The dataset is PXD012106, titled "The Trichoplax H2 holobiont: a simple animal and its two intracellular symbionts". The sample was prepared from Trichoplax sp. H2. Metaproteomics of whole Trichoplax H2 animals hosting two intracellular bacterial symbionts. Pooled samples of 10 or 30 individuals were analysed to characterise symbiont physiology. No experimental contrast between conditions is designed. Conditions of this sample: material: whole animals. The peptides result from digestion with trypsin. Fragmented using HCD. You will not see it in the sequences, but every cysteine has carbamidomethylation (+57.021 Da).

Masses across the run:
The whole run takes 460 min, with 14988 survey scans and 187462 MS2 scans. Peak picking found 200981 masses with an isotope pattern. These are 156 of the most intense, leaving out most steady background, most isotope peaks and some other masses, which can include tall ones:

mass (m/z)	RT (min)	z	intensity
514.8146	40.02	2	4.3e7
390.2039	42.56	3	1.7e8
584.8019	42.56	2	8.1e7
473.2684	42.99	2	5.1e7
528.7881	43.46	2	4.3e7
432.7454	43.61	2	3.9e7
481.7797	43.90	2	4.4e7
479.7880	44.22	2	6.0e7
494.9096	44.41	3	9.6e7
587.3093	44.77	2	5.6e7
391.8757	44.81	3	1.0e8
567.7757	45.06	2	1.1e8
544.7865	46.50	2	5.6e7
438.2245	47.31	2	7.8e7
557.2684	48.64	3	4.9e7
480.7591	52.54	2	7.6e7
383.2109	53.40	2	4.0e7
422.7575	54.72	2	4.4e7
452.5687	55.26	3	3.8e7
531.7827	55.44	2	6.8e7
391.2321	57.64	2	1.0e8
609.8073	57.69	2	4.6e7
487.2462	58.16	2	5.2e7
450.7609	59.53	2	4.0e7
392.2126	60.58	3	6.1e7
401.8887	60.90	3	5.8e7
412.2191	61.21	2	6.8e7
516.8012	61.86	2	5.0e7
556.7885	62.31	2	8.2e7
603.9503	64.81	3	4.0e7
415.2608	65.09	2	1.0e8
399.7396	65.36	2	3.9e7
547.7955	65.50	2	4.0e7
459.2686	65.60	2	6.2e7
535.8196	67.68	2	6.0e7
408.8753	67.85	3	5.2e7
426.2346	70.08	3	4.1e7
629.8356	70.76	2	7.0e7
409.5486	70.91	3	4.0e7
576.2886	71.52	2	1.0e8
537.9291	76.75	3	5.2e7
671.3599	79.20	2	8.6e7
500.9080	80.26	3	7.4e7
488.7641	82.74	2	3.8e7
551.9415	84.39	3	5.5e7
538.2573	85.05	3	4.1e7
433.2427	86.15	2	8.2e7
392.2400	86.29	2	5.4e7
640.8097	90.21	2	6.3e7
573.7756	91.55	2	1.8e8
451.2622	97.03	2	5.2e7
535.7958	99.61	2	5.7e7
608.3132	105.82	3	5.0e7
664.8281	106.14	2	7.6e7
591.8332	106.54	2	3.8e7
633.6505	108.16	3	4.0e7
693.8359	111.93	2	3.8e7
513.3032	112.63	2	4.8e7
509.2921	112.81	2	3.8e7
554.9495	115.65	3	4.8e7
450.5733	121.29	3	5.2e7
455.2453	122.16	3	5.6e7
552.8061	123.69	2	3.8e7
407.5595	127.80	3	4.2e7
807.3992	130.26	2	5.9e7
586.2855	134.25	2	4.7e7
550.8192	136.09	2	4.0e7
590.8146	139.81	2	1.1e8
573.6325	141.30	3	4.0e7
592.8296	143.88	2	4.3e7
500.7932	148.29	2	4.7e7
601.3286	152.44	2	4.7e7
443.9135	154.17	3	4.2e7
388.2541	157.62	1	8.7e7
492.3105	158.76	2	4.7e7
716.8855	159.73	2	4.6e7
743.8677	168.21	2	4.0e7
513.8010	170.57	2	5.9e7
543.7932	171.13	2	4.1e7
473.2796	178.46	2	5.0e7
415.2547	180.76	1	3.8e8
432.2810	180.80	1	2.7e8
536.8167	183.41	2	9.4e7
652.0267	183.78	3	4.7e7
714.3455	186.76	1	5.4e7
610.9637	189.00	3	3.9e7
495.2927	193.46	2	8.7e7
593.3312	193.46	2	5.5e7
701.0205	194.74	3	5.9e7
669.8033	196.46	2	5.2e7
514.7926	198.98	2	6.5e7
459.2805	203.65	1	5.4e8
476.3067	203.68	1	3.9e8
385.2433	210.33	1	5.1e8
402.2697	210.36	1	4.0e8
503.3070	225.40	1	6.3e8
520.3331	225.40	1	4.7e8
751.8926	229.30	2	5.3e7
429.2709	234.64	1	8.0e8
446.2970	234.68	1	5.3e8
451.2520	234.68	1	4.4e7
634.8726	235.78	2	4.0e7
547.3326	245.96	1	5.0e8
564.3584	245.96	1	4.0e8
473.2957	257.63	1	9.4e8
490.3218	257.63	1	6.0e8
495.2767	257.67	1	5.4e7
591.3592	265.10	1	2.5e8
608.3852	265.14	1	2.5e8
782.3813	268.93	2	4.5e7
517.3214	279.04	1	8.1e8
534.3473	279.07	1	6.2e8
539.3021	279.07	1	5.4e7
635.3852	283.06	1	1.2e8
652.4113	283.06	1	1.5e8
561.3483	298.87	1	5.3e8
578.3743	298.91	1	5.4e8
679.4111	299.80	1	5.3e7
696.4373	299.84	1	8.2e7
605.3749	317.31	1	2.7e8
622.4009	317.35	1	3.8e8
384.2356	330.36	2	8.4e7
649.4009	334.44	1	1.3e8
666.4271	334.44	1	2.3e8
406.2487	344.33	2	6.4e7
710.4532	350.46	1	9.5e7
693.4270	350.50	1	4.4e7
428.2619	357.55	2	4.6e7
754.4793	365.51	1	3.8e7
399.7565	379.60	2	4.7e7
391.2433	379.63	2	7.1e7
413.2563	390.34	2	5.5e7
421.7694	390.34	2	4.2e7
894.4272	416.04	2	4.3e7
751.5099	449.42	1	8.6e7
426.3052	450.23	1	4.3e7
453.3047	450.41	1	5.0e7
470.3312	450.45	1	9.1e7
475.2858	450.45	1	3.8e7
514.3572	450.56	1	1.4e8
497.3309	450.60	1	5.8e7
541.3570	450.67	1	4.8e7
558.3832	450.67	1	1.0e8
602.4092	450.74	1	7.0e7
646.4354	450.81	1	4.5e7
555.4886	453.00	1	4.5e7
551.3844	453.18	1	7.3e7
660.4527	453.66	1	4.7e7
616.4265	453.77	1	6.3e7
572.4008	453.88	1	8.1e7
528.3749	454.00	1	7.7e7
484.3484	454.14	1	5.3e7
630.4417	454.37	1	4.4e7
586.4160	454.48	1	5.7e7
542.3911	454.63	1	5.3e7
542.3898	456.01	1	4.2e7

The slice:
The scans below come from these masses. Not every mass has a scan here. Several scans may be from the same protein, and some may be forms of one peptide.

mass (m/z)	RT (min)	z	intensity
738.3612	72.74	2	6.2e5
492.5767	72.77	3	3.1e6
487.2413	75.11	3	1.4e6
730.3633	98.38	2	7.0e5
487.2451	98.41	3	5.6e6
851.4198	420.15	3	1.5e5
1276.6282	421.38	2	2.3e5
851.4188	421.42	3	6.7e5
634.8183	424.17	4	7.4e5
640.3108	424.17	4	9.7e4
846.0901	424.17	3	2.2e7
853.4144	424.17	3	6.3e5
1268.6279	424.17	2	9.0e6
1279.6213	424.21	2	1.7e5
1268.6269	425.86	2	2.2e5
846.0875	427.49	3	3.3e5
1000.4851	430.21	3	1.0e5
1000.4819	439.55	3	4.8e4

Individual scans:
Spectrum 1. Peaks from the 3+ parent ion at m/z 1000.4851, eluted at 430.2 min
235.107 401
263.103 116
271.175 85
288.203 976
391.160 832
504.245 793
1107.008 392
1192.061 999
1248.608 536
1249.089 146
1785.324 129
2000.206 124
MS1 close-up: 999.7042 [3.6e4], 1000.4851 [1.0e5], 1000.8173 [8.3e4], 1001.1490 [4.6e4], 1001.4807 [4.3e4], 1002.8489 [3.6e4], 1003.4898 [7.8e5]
Candidates, best first:
1. DFQLIGITEDYLSLMDDGGEIRDDLR (60%)
Protein: Eukaryotic translation initiation factor 5A (TRIADDRAFT_27257, B3RZU6, Trichoplax adhaerens), if the peptide is right
Peak assignments: {"a2": 235.107, "b2": 263.103, "y2-NH3": 271.175, "y2": 288.203, "b3": 391.160, "b4": 504.245, "y19(2+)": 1107.008, "y21(2+)": 1192.061, "y22(2+)": 1248.608}

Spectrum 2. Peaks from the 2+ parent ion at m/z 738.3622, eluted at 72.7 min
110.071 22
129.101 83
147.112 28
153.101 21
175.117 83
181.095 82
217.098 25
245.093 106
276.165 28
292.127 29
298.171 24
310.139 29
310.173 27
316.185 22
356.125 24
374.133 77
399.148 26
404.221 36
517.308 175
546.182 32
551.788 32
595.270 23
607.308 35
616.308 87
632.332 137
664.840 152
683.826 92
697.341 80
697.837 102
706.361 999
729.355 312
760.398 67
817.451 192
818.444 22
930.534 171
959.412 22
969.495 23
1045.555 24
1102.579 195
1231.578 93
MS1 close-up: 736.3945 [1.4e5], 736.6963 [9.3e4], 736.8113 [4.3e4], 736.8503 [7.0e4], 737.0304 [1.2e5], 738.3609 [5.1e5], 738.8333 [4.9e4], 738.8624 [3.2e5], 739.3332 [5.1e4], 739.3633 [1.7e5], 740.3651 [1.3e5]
Candidates, best first:
1. M[Oxidation]PEGDLGKDIQTR (99%)
Protein: Eukaryotic translation initiation factor 5A (TRIADDRAFT_27257, B3RZU6, Trichoplax adhaerens)
Peak assignments: {"y1": 175.117, "b2-CH4SO": 181.095, "a2": 217.098, "b2": 245.093, "y2": 276.165, "b3-CH4SO": 310.139, "b3-H2O": 356.125, "b3": 374.133, "internal PEGD": 399.148, "y3": 404.221, "y4": 517.308, "b5": 546.182, "y10(2+)": 551.788, "b6-CH4SO": 595.270, "y11-H2O(2+)": 607.308, "y11(2+)": 616.308, "y5": 632.332, "y12(2+)": 664.840, "p-CH4SO(2+)": 706.361, "p-H2O(2+)": 729.355, "y7": 817.451, "y8": 930.534, "b9": 959.412, "y9": 1045.555, "y10": 1102.579}

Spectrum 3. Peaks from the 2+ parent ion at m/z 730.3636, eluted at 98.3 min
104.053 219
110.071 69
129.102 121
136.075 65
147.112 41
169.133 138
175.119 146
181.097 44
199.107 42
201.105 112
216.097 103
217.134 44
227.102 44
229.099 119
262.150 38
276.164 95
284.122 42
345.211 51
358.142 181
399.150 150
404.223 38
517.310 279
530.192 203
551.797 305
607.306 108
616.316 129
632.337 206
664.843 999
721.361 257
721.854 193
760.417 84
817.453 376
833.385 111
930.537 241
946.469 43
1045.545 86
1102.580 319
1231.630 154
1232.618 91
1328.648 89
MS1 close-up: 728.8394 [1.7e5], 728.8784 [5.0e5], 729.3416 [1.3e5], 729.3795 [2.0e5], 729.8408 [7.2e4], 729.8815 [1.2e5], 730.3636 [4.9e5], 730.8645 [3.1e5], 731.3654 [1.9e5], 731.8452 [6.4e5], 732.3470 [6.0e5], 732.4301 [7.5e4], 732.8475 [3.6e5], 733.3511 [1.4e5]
Against scan 2, this peptide measures about 16.00 Da lighter. The peaks in common include scan 2's y5, y7, y8, y9, y10, y10(2+), y11(2+) and y12(2+). Moved by the same mass: that scan's b2 to 229.099, b3 to 358.142, b5 to 530.192.
Candidates, best first:
1. MPEGDLGKDIQTR (99%)
Protein: Eukaryotic translation initiation factor 5A (TRIADDRAFT_27257, B3RZU6, Trichoplax adhaerens)
Peak assignments: {"imm. M": 104.053, "y1": 175.119, "internal PE-CO": 199.107, "a2": 201.105, "internal PE": 227.102, "b2": 229.099, "y2": 276.164, "internal PEG": 284.122, "b3": 358.142, "internal PEGD": 399.150, "y3": 404.223, "y4": 517.310, "b5": 530.192, "y10(2+)": 551.797, "y11-H2O(2+)": 607.306, "y11(2+)": 616.316, "y5": 632.337, "y12(2+)": 664.843, "p-H2O(2+)": 721.361, "p-NH3(2+)": 721.854, "y6": 760.417, "y7": 817.453, "y8": 930.537, "y9": 1045.545, "y10": 1102.580, "y11": 1231.630}

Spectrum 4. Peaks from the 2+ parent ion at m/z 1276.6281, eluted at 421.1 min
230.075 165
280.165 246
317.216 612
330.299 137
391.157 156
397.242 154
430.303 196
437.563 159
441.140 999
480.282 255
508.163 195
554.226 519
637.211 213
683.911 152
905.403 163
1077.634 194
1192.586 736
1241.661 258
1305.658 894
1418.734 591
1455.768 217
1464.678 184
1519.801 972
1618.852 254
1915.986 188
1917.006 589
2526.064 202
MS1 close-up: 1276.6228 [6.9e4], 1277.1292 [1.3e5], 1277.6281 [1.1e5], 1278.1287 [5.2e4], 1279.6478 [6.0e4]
Candidates, best first:
1. YDNDEPSLVTILSAM[Oxidation]GEEAAIAVK (90%)
Protein: Eukaryotic translation initiation factor 5A (TRIADDRAFT_27257, B3RZU6, Trichoplax adhaerens)
Peak assignments: {"internal DN": 230.075, "y3": 317.216, "internal PSLV": 397.242, "y4": 430.303, "b4": 508.163, "b5": 637.211, "y12": 1192.586, "y13-CH4SO": 1241.661, "y13": 1305.658, "y14": 1418.734, "y15": 1519.801, "y16": 1618.852}

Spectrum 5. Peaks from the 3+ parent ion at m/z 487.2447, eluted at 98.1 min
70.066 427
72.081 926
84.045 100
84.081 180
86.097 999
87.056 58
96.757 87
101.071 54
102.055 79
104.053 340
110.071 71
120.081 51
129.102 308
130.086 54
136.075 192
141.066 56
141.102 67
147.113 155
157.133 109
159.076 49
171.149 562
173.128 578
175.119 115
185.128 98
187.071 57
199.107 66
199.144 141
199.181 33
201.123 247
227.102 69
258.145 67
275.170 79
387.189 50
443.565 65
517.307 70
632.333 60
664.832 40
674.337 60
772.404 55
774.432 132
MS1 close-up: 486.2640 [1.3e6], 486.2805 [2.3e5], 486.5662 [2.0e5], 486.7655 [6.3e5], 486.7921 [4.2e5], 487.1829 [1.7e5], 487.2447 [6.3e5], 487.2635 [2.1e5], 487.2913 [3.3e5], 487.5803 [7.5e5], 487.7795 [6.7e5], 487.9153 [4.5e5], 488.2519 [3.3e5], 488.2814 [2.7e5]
Same neutral mass as scan 3, at another charge and at about the same time. The peaks in common include scan 3's y1, y4, y5 and y12(2+).
Candidates, best first:
1. MPEGDLGKDIQTR (90%)
Protein: Eukaryotic translation initiation factor 5A (TRIADDRAFT_27257, B3RZU6, Trichoplax adhaerens)
Peak assignments: {"imm. P": 70.066, "imm. E-H2O": 84.045, "imm. K-NH3": 84.081, "imm. L/I": 86.097, "imm. Q": 101.071, "imm. E": 102.055, "imm. M": 104.053, "y1": 175.119, "y12(3+)": 443.565, "y4": 517.307, "y5": 632.333, "y12(2+)": 664.832}

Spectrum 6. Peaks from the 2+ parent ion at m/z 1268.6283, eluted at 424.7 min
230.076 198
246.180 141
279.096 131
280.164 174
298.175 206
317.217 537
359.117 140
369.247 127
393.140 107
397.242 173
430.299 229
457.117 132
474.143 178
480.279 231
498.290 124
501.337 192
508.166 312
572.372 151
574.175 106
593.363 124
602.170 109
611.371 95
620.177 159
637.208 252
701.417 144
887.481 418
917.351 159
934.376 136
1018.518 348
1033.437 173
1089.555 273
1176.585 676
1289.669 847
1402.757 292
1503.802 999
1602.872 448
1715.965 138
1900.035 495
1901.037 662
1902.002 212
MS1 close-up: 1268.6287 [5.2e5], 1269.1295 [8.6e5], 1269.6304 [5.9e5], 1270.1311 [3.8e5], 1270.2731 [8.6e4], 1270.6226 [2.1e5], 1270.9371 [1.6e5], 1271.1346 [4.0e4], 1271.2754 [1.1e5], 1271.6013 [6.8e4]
Relative to scan 4, this peptide measures about 16.00 Da lighter. The peaks in common include that scan's b4, b5, y3 and y4. Moved by the same mass: that scan's y12 to 1176.585, y13 to 1289.669, y14 to 1402.757, y15 to 1503.802, y16 to 1602.872.
Candidates, best first:
1. YDNDEPSLVTILSAMGEEAAIAVK (99%)
Protein: Eukaryotic translation initiation factor 5A (TRIADDRAFT_27257, B3RZU6, Trichoplax adhaerens)
Peak assignments: {"internal DN": 230.076, "y2": 246.180, "b2": 279.096, "internal PSL-H2O": 280.164, "internal PSL": 298.175, "y3": 317.217, "internal NDE": 359.117, "b3": 393.140, "internal PSLV": 397.242, "y4": 430.299, "internal DNDE": 474.143, "internal PSLVT": 498.290, "y5": 501.337, "b4": 508.166, "y6": 572.372, "internal PSLVTI": 611.371, "b5-NH3": 620.177, "b5": 637.208, "y7": 701.417, "y9": 887.481, "b8-NH3": 917.351, "b8": 934.376, "y10": 1018.518, "b9": 1033.437, "y11": 1089.555, "y12": 1176.585, "y13": 1289.669, "y14": 1402.757, "y15": 1503.802, "y16": 1602.872, "y17": 1715.965, "y19": 1900.035, "y19 isotope": 1901.037}

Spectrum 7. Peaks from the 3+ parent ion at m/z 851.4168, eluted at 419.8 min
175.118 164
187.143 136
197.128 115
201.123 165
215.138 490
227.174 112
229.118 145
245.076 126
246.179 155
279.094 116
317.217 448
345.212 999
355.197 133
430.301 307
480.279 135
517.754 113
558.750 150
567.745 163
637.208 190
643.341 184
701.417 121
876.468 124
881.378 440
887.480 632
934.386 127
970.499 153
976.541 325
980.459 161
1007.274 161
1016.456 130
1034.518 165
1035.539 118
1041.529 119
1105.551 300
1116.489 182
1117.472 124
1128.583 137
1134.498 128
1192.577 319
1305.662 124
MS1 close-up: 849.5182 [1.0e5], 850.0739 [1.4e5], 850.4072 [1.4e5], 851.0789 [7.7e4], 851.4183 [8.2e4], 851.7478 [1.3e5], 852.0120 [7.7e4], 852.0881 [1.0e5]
The same neutral mass as scan 4, at another charge. Shared peaks include that scan's b5, y3, y4, y12 and y13.
Candidates, best first:
1. YDNDEPSLVTILSAM[Oxidation]GEEAAIAVK (99%)
Protein: Eukaryotic translation initiation factor 5A (TRIADDRAFT_27257, B3RZU6, Trichoplax adhaerens)
Peak assignments: {"internal TI-CO": 187.143, "internal TI-H2O": 197.128, "internal SL": 201.123, "internal TI": 215.138, "internal IL": 227.174, "internal DE": 245.076, "y2": 246.179, "b2": 279.094, "y3": 317.217, "y4": 430.301, "y10(2+)": 517.754, "b5": 637.208, "y7": 701.417, "y9": 887.480, "b8": 934.386, "y10": 1034.518, "y11": 1105.551, "b10-H2O": 1116.489, "b10-NH3": 1117.472, "y22-H2O(2+)": 1128.583, "b10": 1134.498, "y12": 1192.577, "y13": 1305.662}

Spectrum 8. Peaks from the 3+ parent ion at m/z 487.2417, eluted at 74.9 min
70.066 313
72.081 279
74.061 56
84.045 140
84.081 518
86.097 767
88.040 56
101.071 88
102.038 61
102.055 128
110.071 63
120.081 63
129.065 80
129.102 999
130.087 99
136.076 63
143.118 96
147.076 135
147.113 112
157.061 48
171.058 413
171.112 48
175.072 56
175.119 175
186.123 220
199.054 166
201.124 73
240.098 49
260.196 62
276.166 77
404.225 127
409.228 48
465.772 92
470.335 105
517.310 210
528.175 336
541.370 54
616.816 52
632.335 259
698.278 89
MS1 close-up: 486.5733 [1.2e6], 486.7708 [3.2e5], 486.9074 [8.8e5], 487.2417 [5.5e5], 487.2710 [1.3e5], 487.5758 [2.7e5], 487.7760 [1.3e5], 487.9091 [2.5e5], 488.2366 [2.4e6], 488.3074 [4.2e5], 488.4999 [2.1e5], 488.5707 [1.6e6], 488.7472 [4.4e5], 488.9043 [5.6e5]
Same precursor as scan 5, but 23 min earlier. Shared peaks include that scan's y1, y4 and y5.
Candidates, best first:
1. MPEGDLGKDIQTR (90%)
Protein: Eukaryotic translation initiation factor 5A (TRIADDRAFT_27257, B3RZU6, Trichoplax adhaerens)
Peak assignments: {"imm. P": 70.066, "imm. T": 74.061, "imm. E-H2O": 84.045, "imm. K-NH3": 84.081, "imm. L/I": 86.097, "imm. D": 88.040, "imm. Q": 101.071, "imm. E": 102.055, "y1": 175.119, "y2": 276.166, "y3": 404.225, "y7(2+)": 409.228, "y8(2+)": 465.772, "y4": 517.310, "y5": 632.335}

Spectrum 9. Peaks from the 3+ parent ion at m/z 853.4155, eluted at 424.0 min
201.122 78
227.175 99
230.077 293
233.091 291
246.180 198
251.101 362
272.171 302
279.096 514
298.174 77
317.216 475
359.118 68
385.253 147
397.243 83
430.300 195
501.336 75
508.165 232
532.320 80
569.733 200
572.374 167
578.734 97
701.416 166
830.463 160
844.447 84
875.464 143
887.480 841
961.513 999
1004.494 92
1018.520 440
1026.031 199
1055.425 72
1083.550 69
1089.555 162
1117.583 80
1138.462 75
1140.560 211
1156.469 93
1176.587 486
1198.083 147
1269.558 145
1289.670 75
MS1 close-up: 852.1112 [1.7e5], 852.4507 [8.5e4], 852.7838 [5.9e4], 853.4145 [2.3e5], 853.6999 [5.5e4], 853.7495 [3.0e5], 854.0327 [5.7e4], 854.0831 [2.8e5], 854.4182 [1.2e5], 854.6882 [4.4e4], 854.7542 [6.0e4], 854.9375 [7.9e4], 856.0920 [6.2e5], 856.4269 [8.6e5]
Compared with scan 6, the neutral mass is about 21.98 Da heavier. Recurring here: that scan's y5, y6, y7, y9, y10, y11, y12 and y13. Shifted by that mass: that scan's b9 to 1055.425.
Candidates, best first:
1. YDNDEPSLVTILSAMGEEAAIAVK with a sodium ion in place of a proton (+21.982 Da) (unlocalised) (90%)
Protein: Eukaryotic translation initiation factor 5A (TRIADDRAFT_27257, B3RZU6, Trichoplax adhaerens)
Peak assignments: {"internal SL": 201.122, "internal IL": 227.175, "internal DN": 230.077, "y2": 246.180, "a2": 251.101, "b2": 279.096, "internal PSL": 298.174, "y3": 317.216, "internal PSLV": 397.243, "y4": 430.300, "y5": 501.336, "b4": 508.165, "y6": 572.374, "y7": 701.416, "y8": 830.463, "y9": 887.480, "y10": 1018.520, "y20(2+)": 1026.031, "b9": 1055.425, "y21(2+)": 1083.550, "y11": 1089.555, "b10-H2O": 1138.462, "y22(2+)": 1140.560, "b10": 1156.469, "y12": 1176.587, "y23(2+)": 1198.083, "b11": 1269.558, "y13": 1289.670}

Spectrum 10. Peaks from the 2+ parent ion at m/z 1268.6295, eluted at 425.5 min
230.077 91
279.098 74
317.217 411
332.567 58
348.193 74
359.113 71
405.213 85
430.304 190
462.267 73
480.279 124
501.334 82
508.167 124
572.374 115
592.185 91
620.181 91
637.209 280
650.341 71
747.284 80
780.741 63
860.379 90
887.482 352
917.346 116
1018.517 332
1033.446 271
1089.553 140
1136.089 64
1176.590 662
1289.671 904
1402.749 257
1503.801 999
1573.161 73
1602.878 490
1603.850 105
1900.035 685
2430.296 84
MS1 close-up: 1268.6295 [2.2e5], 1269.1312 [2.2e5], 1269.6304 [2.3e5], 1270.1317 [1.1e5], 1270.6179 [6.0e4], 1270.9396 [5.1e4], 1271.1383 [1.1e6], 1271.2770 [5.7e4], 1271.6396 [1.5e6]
Same precursor as scan 6. Recurring here: that scan's y10, y11, y12, y13, y14, y15, y16 and y19.
Candidates, best first:
1. YDNDEPSLVTILSAMGEEAAIAVK (99%)
Protein: Eukaryotic translation initiation factor 5A (TRIADDRAFT_27257, B3RZU6, Trichoplax adhaerens)
Peak assignments: {"internal DN": 230.077, "b2": 279.098, "y3": 317.217, "y4": 430.304, "y5": 501.334, "b4": 508.167, "y6": 572.374, "b5-NH3": 620.181, "b5": 637.209, "y9": 887.482, "b8-NH3": 917.346, "y10": 1018.517, "b9": 1033.446, "y11": 1089.553, "y12": 1176.590, "y13": 1289.671, "y14": 1402.749, "y15": 1503.801, "y16": 1602.878, "y19": 1900.035}

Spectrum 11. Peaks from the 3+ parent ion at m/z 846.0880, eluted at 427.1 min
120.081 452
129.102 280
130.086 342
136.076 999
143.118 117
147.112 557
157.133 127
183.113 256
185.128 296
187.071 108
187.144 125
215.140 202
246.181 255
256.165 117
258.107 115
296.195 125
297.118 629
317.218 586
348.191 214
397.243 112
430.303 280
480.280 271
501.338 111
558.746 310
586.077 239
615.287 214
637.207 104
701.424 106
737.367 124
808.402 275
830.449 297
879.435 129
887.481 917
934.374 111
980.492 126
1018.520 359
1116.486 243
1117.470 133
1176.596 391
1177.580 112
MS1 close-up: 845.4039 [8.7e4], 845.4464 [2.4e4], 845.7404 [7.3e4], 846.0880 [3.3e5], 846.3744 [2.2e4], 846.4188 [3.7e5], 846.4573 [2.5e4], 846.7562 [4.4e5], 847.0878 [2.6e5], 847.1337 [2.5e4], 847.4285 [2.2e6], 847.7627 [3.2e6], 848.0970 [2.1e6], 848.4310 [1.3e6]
Same neutral mass as scan 6, in a different charge state, but 2 min later. Recurring here: that scan's y2, y3, y4, y5, y7, y9, y10 and y12.
Candidates, best first:
1. YDNDEPSLVTILSAMGEEAAIAVK (99%)
Protein: Eukaryotic translation initiation factor 5A (TRIADDRAFT_27257, B3RZU6, Trichoplax adhaerens)
Peak assignments: {"y1-H2O": 129.102, "y1-NH3": 130.086, "imm. Y": 136.076, "y1": 147.112, "internal AI-CO": 157.133, "internal AI": 185.128, "internal GE": 187.071, "internal TI-CO": 187.144, "internal TI": 215.140, "y2": 246.181, "internal AAI": 256.165, "y3": 317.218, "internal PSLV": 397.243, "y4": 430.303, "y5": 501.338, "b5": 637.207, "y7": 701.424, "y8": 830.449, "y9": 887.481, "b8": 934.374, "y10": 1018.520, "b10-H2O": 1116.486, "b10-NH3": 1117.470, "y12": 1176.596}

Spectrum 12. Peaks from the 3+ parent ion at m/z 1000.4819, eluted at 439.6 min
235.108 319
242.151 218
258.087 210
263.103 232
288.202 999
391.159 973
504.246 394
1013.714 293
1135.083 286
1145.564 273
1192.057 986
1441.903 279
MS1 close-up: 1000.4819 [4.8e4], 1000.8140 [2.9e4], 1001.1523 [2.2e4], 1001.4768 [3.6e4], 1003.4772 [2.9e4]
Candidates, best first:
1. DFQLIGITEDYLSLMDDGGEIRDDLR (60%)
Protein: Eukaryotic translation initiation factor 5A (TRIADDRAFT_27257, B3RZU6, Trichoplax adhaerens), if the peptide is right
Peak assignments: {"a2": 235.108, "internal QL": 242.151, "b2": 263.103, "y2": 288.202, "b3": 391.159, "b4": 504.246, "y10": 1145.564, "y21(2+)": 1192.057}

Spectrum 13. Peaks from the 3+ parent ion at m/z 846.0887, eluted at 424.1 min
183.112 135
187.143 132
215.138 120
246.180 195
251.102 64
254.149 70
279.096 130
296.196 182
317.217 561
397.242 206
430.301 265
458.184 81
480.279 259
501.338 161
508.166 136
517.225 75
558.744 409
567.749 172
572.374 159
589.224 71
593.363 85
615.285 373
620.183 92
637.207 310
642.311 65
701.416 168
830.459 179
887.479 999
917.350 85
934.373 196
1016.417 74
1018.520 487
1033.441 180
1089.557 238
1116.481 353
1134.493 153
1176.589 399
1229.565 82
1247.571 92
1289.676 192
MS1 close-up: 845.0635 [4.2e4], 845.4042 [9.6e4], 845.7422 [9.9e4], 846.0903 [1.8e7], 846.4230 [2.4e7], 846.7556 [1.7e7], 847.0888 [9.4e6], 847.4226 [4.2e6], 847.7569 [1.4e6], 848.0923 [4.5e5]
Same neutral mass as scan 10, in a different charge state. The peaks in common include scan 10's y4, y5, y6, y9, y10, y11, y12 and y13.
Candidates, best first:
1. YDNDEPSLVTILSAMGEEAAIAVK (99%)
Protein: Eukaryotic translation initiation factor 5A (TRIADDRAFT_27257, B3RZU6, Trichoplax adhaerens)
Peak assignments: {"internal TI-CO": 187.143, "internal TI": 215.138, "y2": 246.180, "a2": 251.102, "b2": 279.096, "y3": 317.217, "internal PSLV": 397.242, "y4": 430.301, "y5": 501.338, "b4": 508.166, "y6": 572.374, "b5-NH3": 620.183, "b5": 637.207, "y7": 701.416, "y8": 830.459, "y9": 887.479, "b8-NH3": 917.350, "b8": 934.373, "b9-NH3": 1016.417, "y10": 1018.520, "b9": 1033.441, "y11": 1089.557, "b10-H2O": 1116.481, "b10": 1134.493, "y12": 1176.589, "b11-H2O": 1229.565, "b11": 1247.571, "y13": 1289.676}

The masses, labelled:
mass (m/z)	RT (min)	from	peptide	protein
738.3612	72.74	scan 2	M[Oxidation]PEGDLGKDIQTR	Eukaryotic translation initiation factor 5A (B3RZU6)
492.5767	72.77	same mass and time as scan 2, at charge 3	M[Oxidation]PEGDLGKDIQTR	Eukaryotic translation initiation factor 5A (B3RZU6)
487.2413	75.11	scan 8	MPEGDLGKDIQTR	Eukaryotic translation initiation factor 5A (B3RZU6)
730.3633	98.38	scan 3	MPEGDLGKDIQTR	Eukaryotic translation initiation factor 5A (B3RZU6)
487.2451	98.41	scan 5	MPEGDLGKDIQTR	Eukaryotic translation initiation factor 5A (B3RZU6)
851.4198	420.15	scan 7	YDNDEPSLVTILSAM[Oxidation]GEEAAIAVK	Eukaryotic translation initiation factor 5A (B3RZU6)
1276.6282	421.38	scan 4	YDNDEPSLVTILSAM[Oxidation]GEEAAIAVK	Eukaryotic translation initiation factor 5A (B3RZU6)
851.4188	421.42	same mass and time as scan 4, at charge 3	YDNDEPSLVTILSAM[Oxidation]GEEAAIAVK	Eukaryotic translation initiation factor 5A (B3RZU6)
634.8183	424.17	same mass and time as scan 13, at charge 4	YDNDEPSLVTILSAMGEEAAIAVK	Eukaryotic translation initiation factor 5A (B3RZU6)
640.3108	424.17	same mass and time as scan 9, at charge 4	YDNDEPSLVTILSAMGEEAAIAVK, carrying a sodium ion in place of a proton (+21.982 Da) at an undetermined site	Eukaryotic translation initiation factor 5A (B3RZU6)
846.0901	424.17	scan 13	YDNDEPSLVTILSAMGEEAAIAVK	Eukaryotic translation initiation factor 5A (B3RZU6)
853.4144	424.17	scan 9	YDNDEPSLVTILSAMGEEAAIAVK, carrying a sodium ion in place of a proton (+21.982 Da) at an undetermined site	Eukaryotic translation initiation factor 5A (B3RZU6)
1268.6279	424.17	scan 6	YDNDEPSLVTILSAMGEEAAIAVK	Eukaryotic translation initiation factor 5A (B3RZU6)
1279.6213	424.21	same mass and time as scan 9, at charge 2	YDNDEPSLVTILSAMGEEAAIAVK with a sodium ion in place of a proton (+21.982 Da); the site is not settled	Eukaryotic translation initiation factor 5A (B3RZU6)
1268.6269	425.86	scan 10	YDNDEPSLVTILSAMGEEAAIAVK	Eukaryotic translation initiation factor 5A (B3RZU6)
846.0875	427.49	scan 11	YDNDEPSLVTILSAMGEEAAIAVK	Eukaryotic translation initiation factor 5A (B3RZU6)
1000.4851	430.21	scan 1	DFQLIGITEDYLSLMDDGGEIRDDLR (uncertain)	Eukaryotic translation initiation factor 5A (B3RZU6), if the peptide is right
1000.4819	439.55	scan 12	DFQLIGITEDYLSLMDDGGEIRDDLR (uncertain)	Eukaryotic translation initiation factor 5A (B3RZU6), if the peptide is right

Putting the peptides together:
- Scans 2, 3, 4, 5, 6, 7, 8, 9, 10, 11 and 13: 2 peptides of Eukaryotic translation initiation factor 5A (TRIADDRAFT_27257, B3RZU6, Trichoplax adhaerens). These scans cover residues 113-149 of its 153 residues. Scans 1 and 12 may belong here too.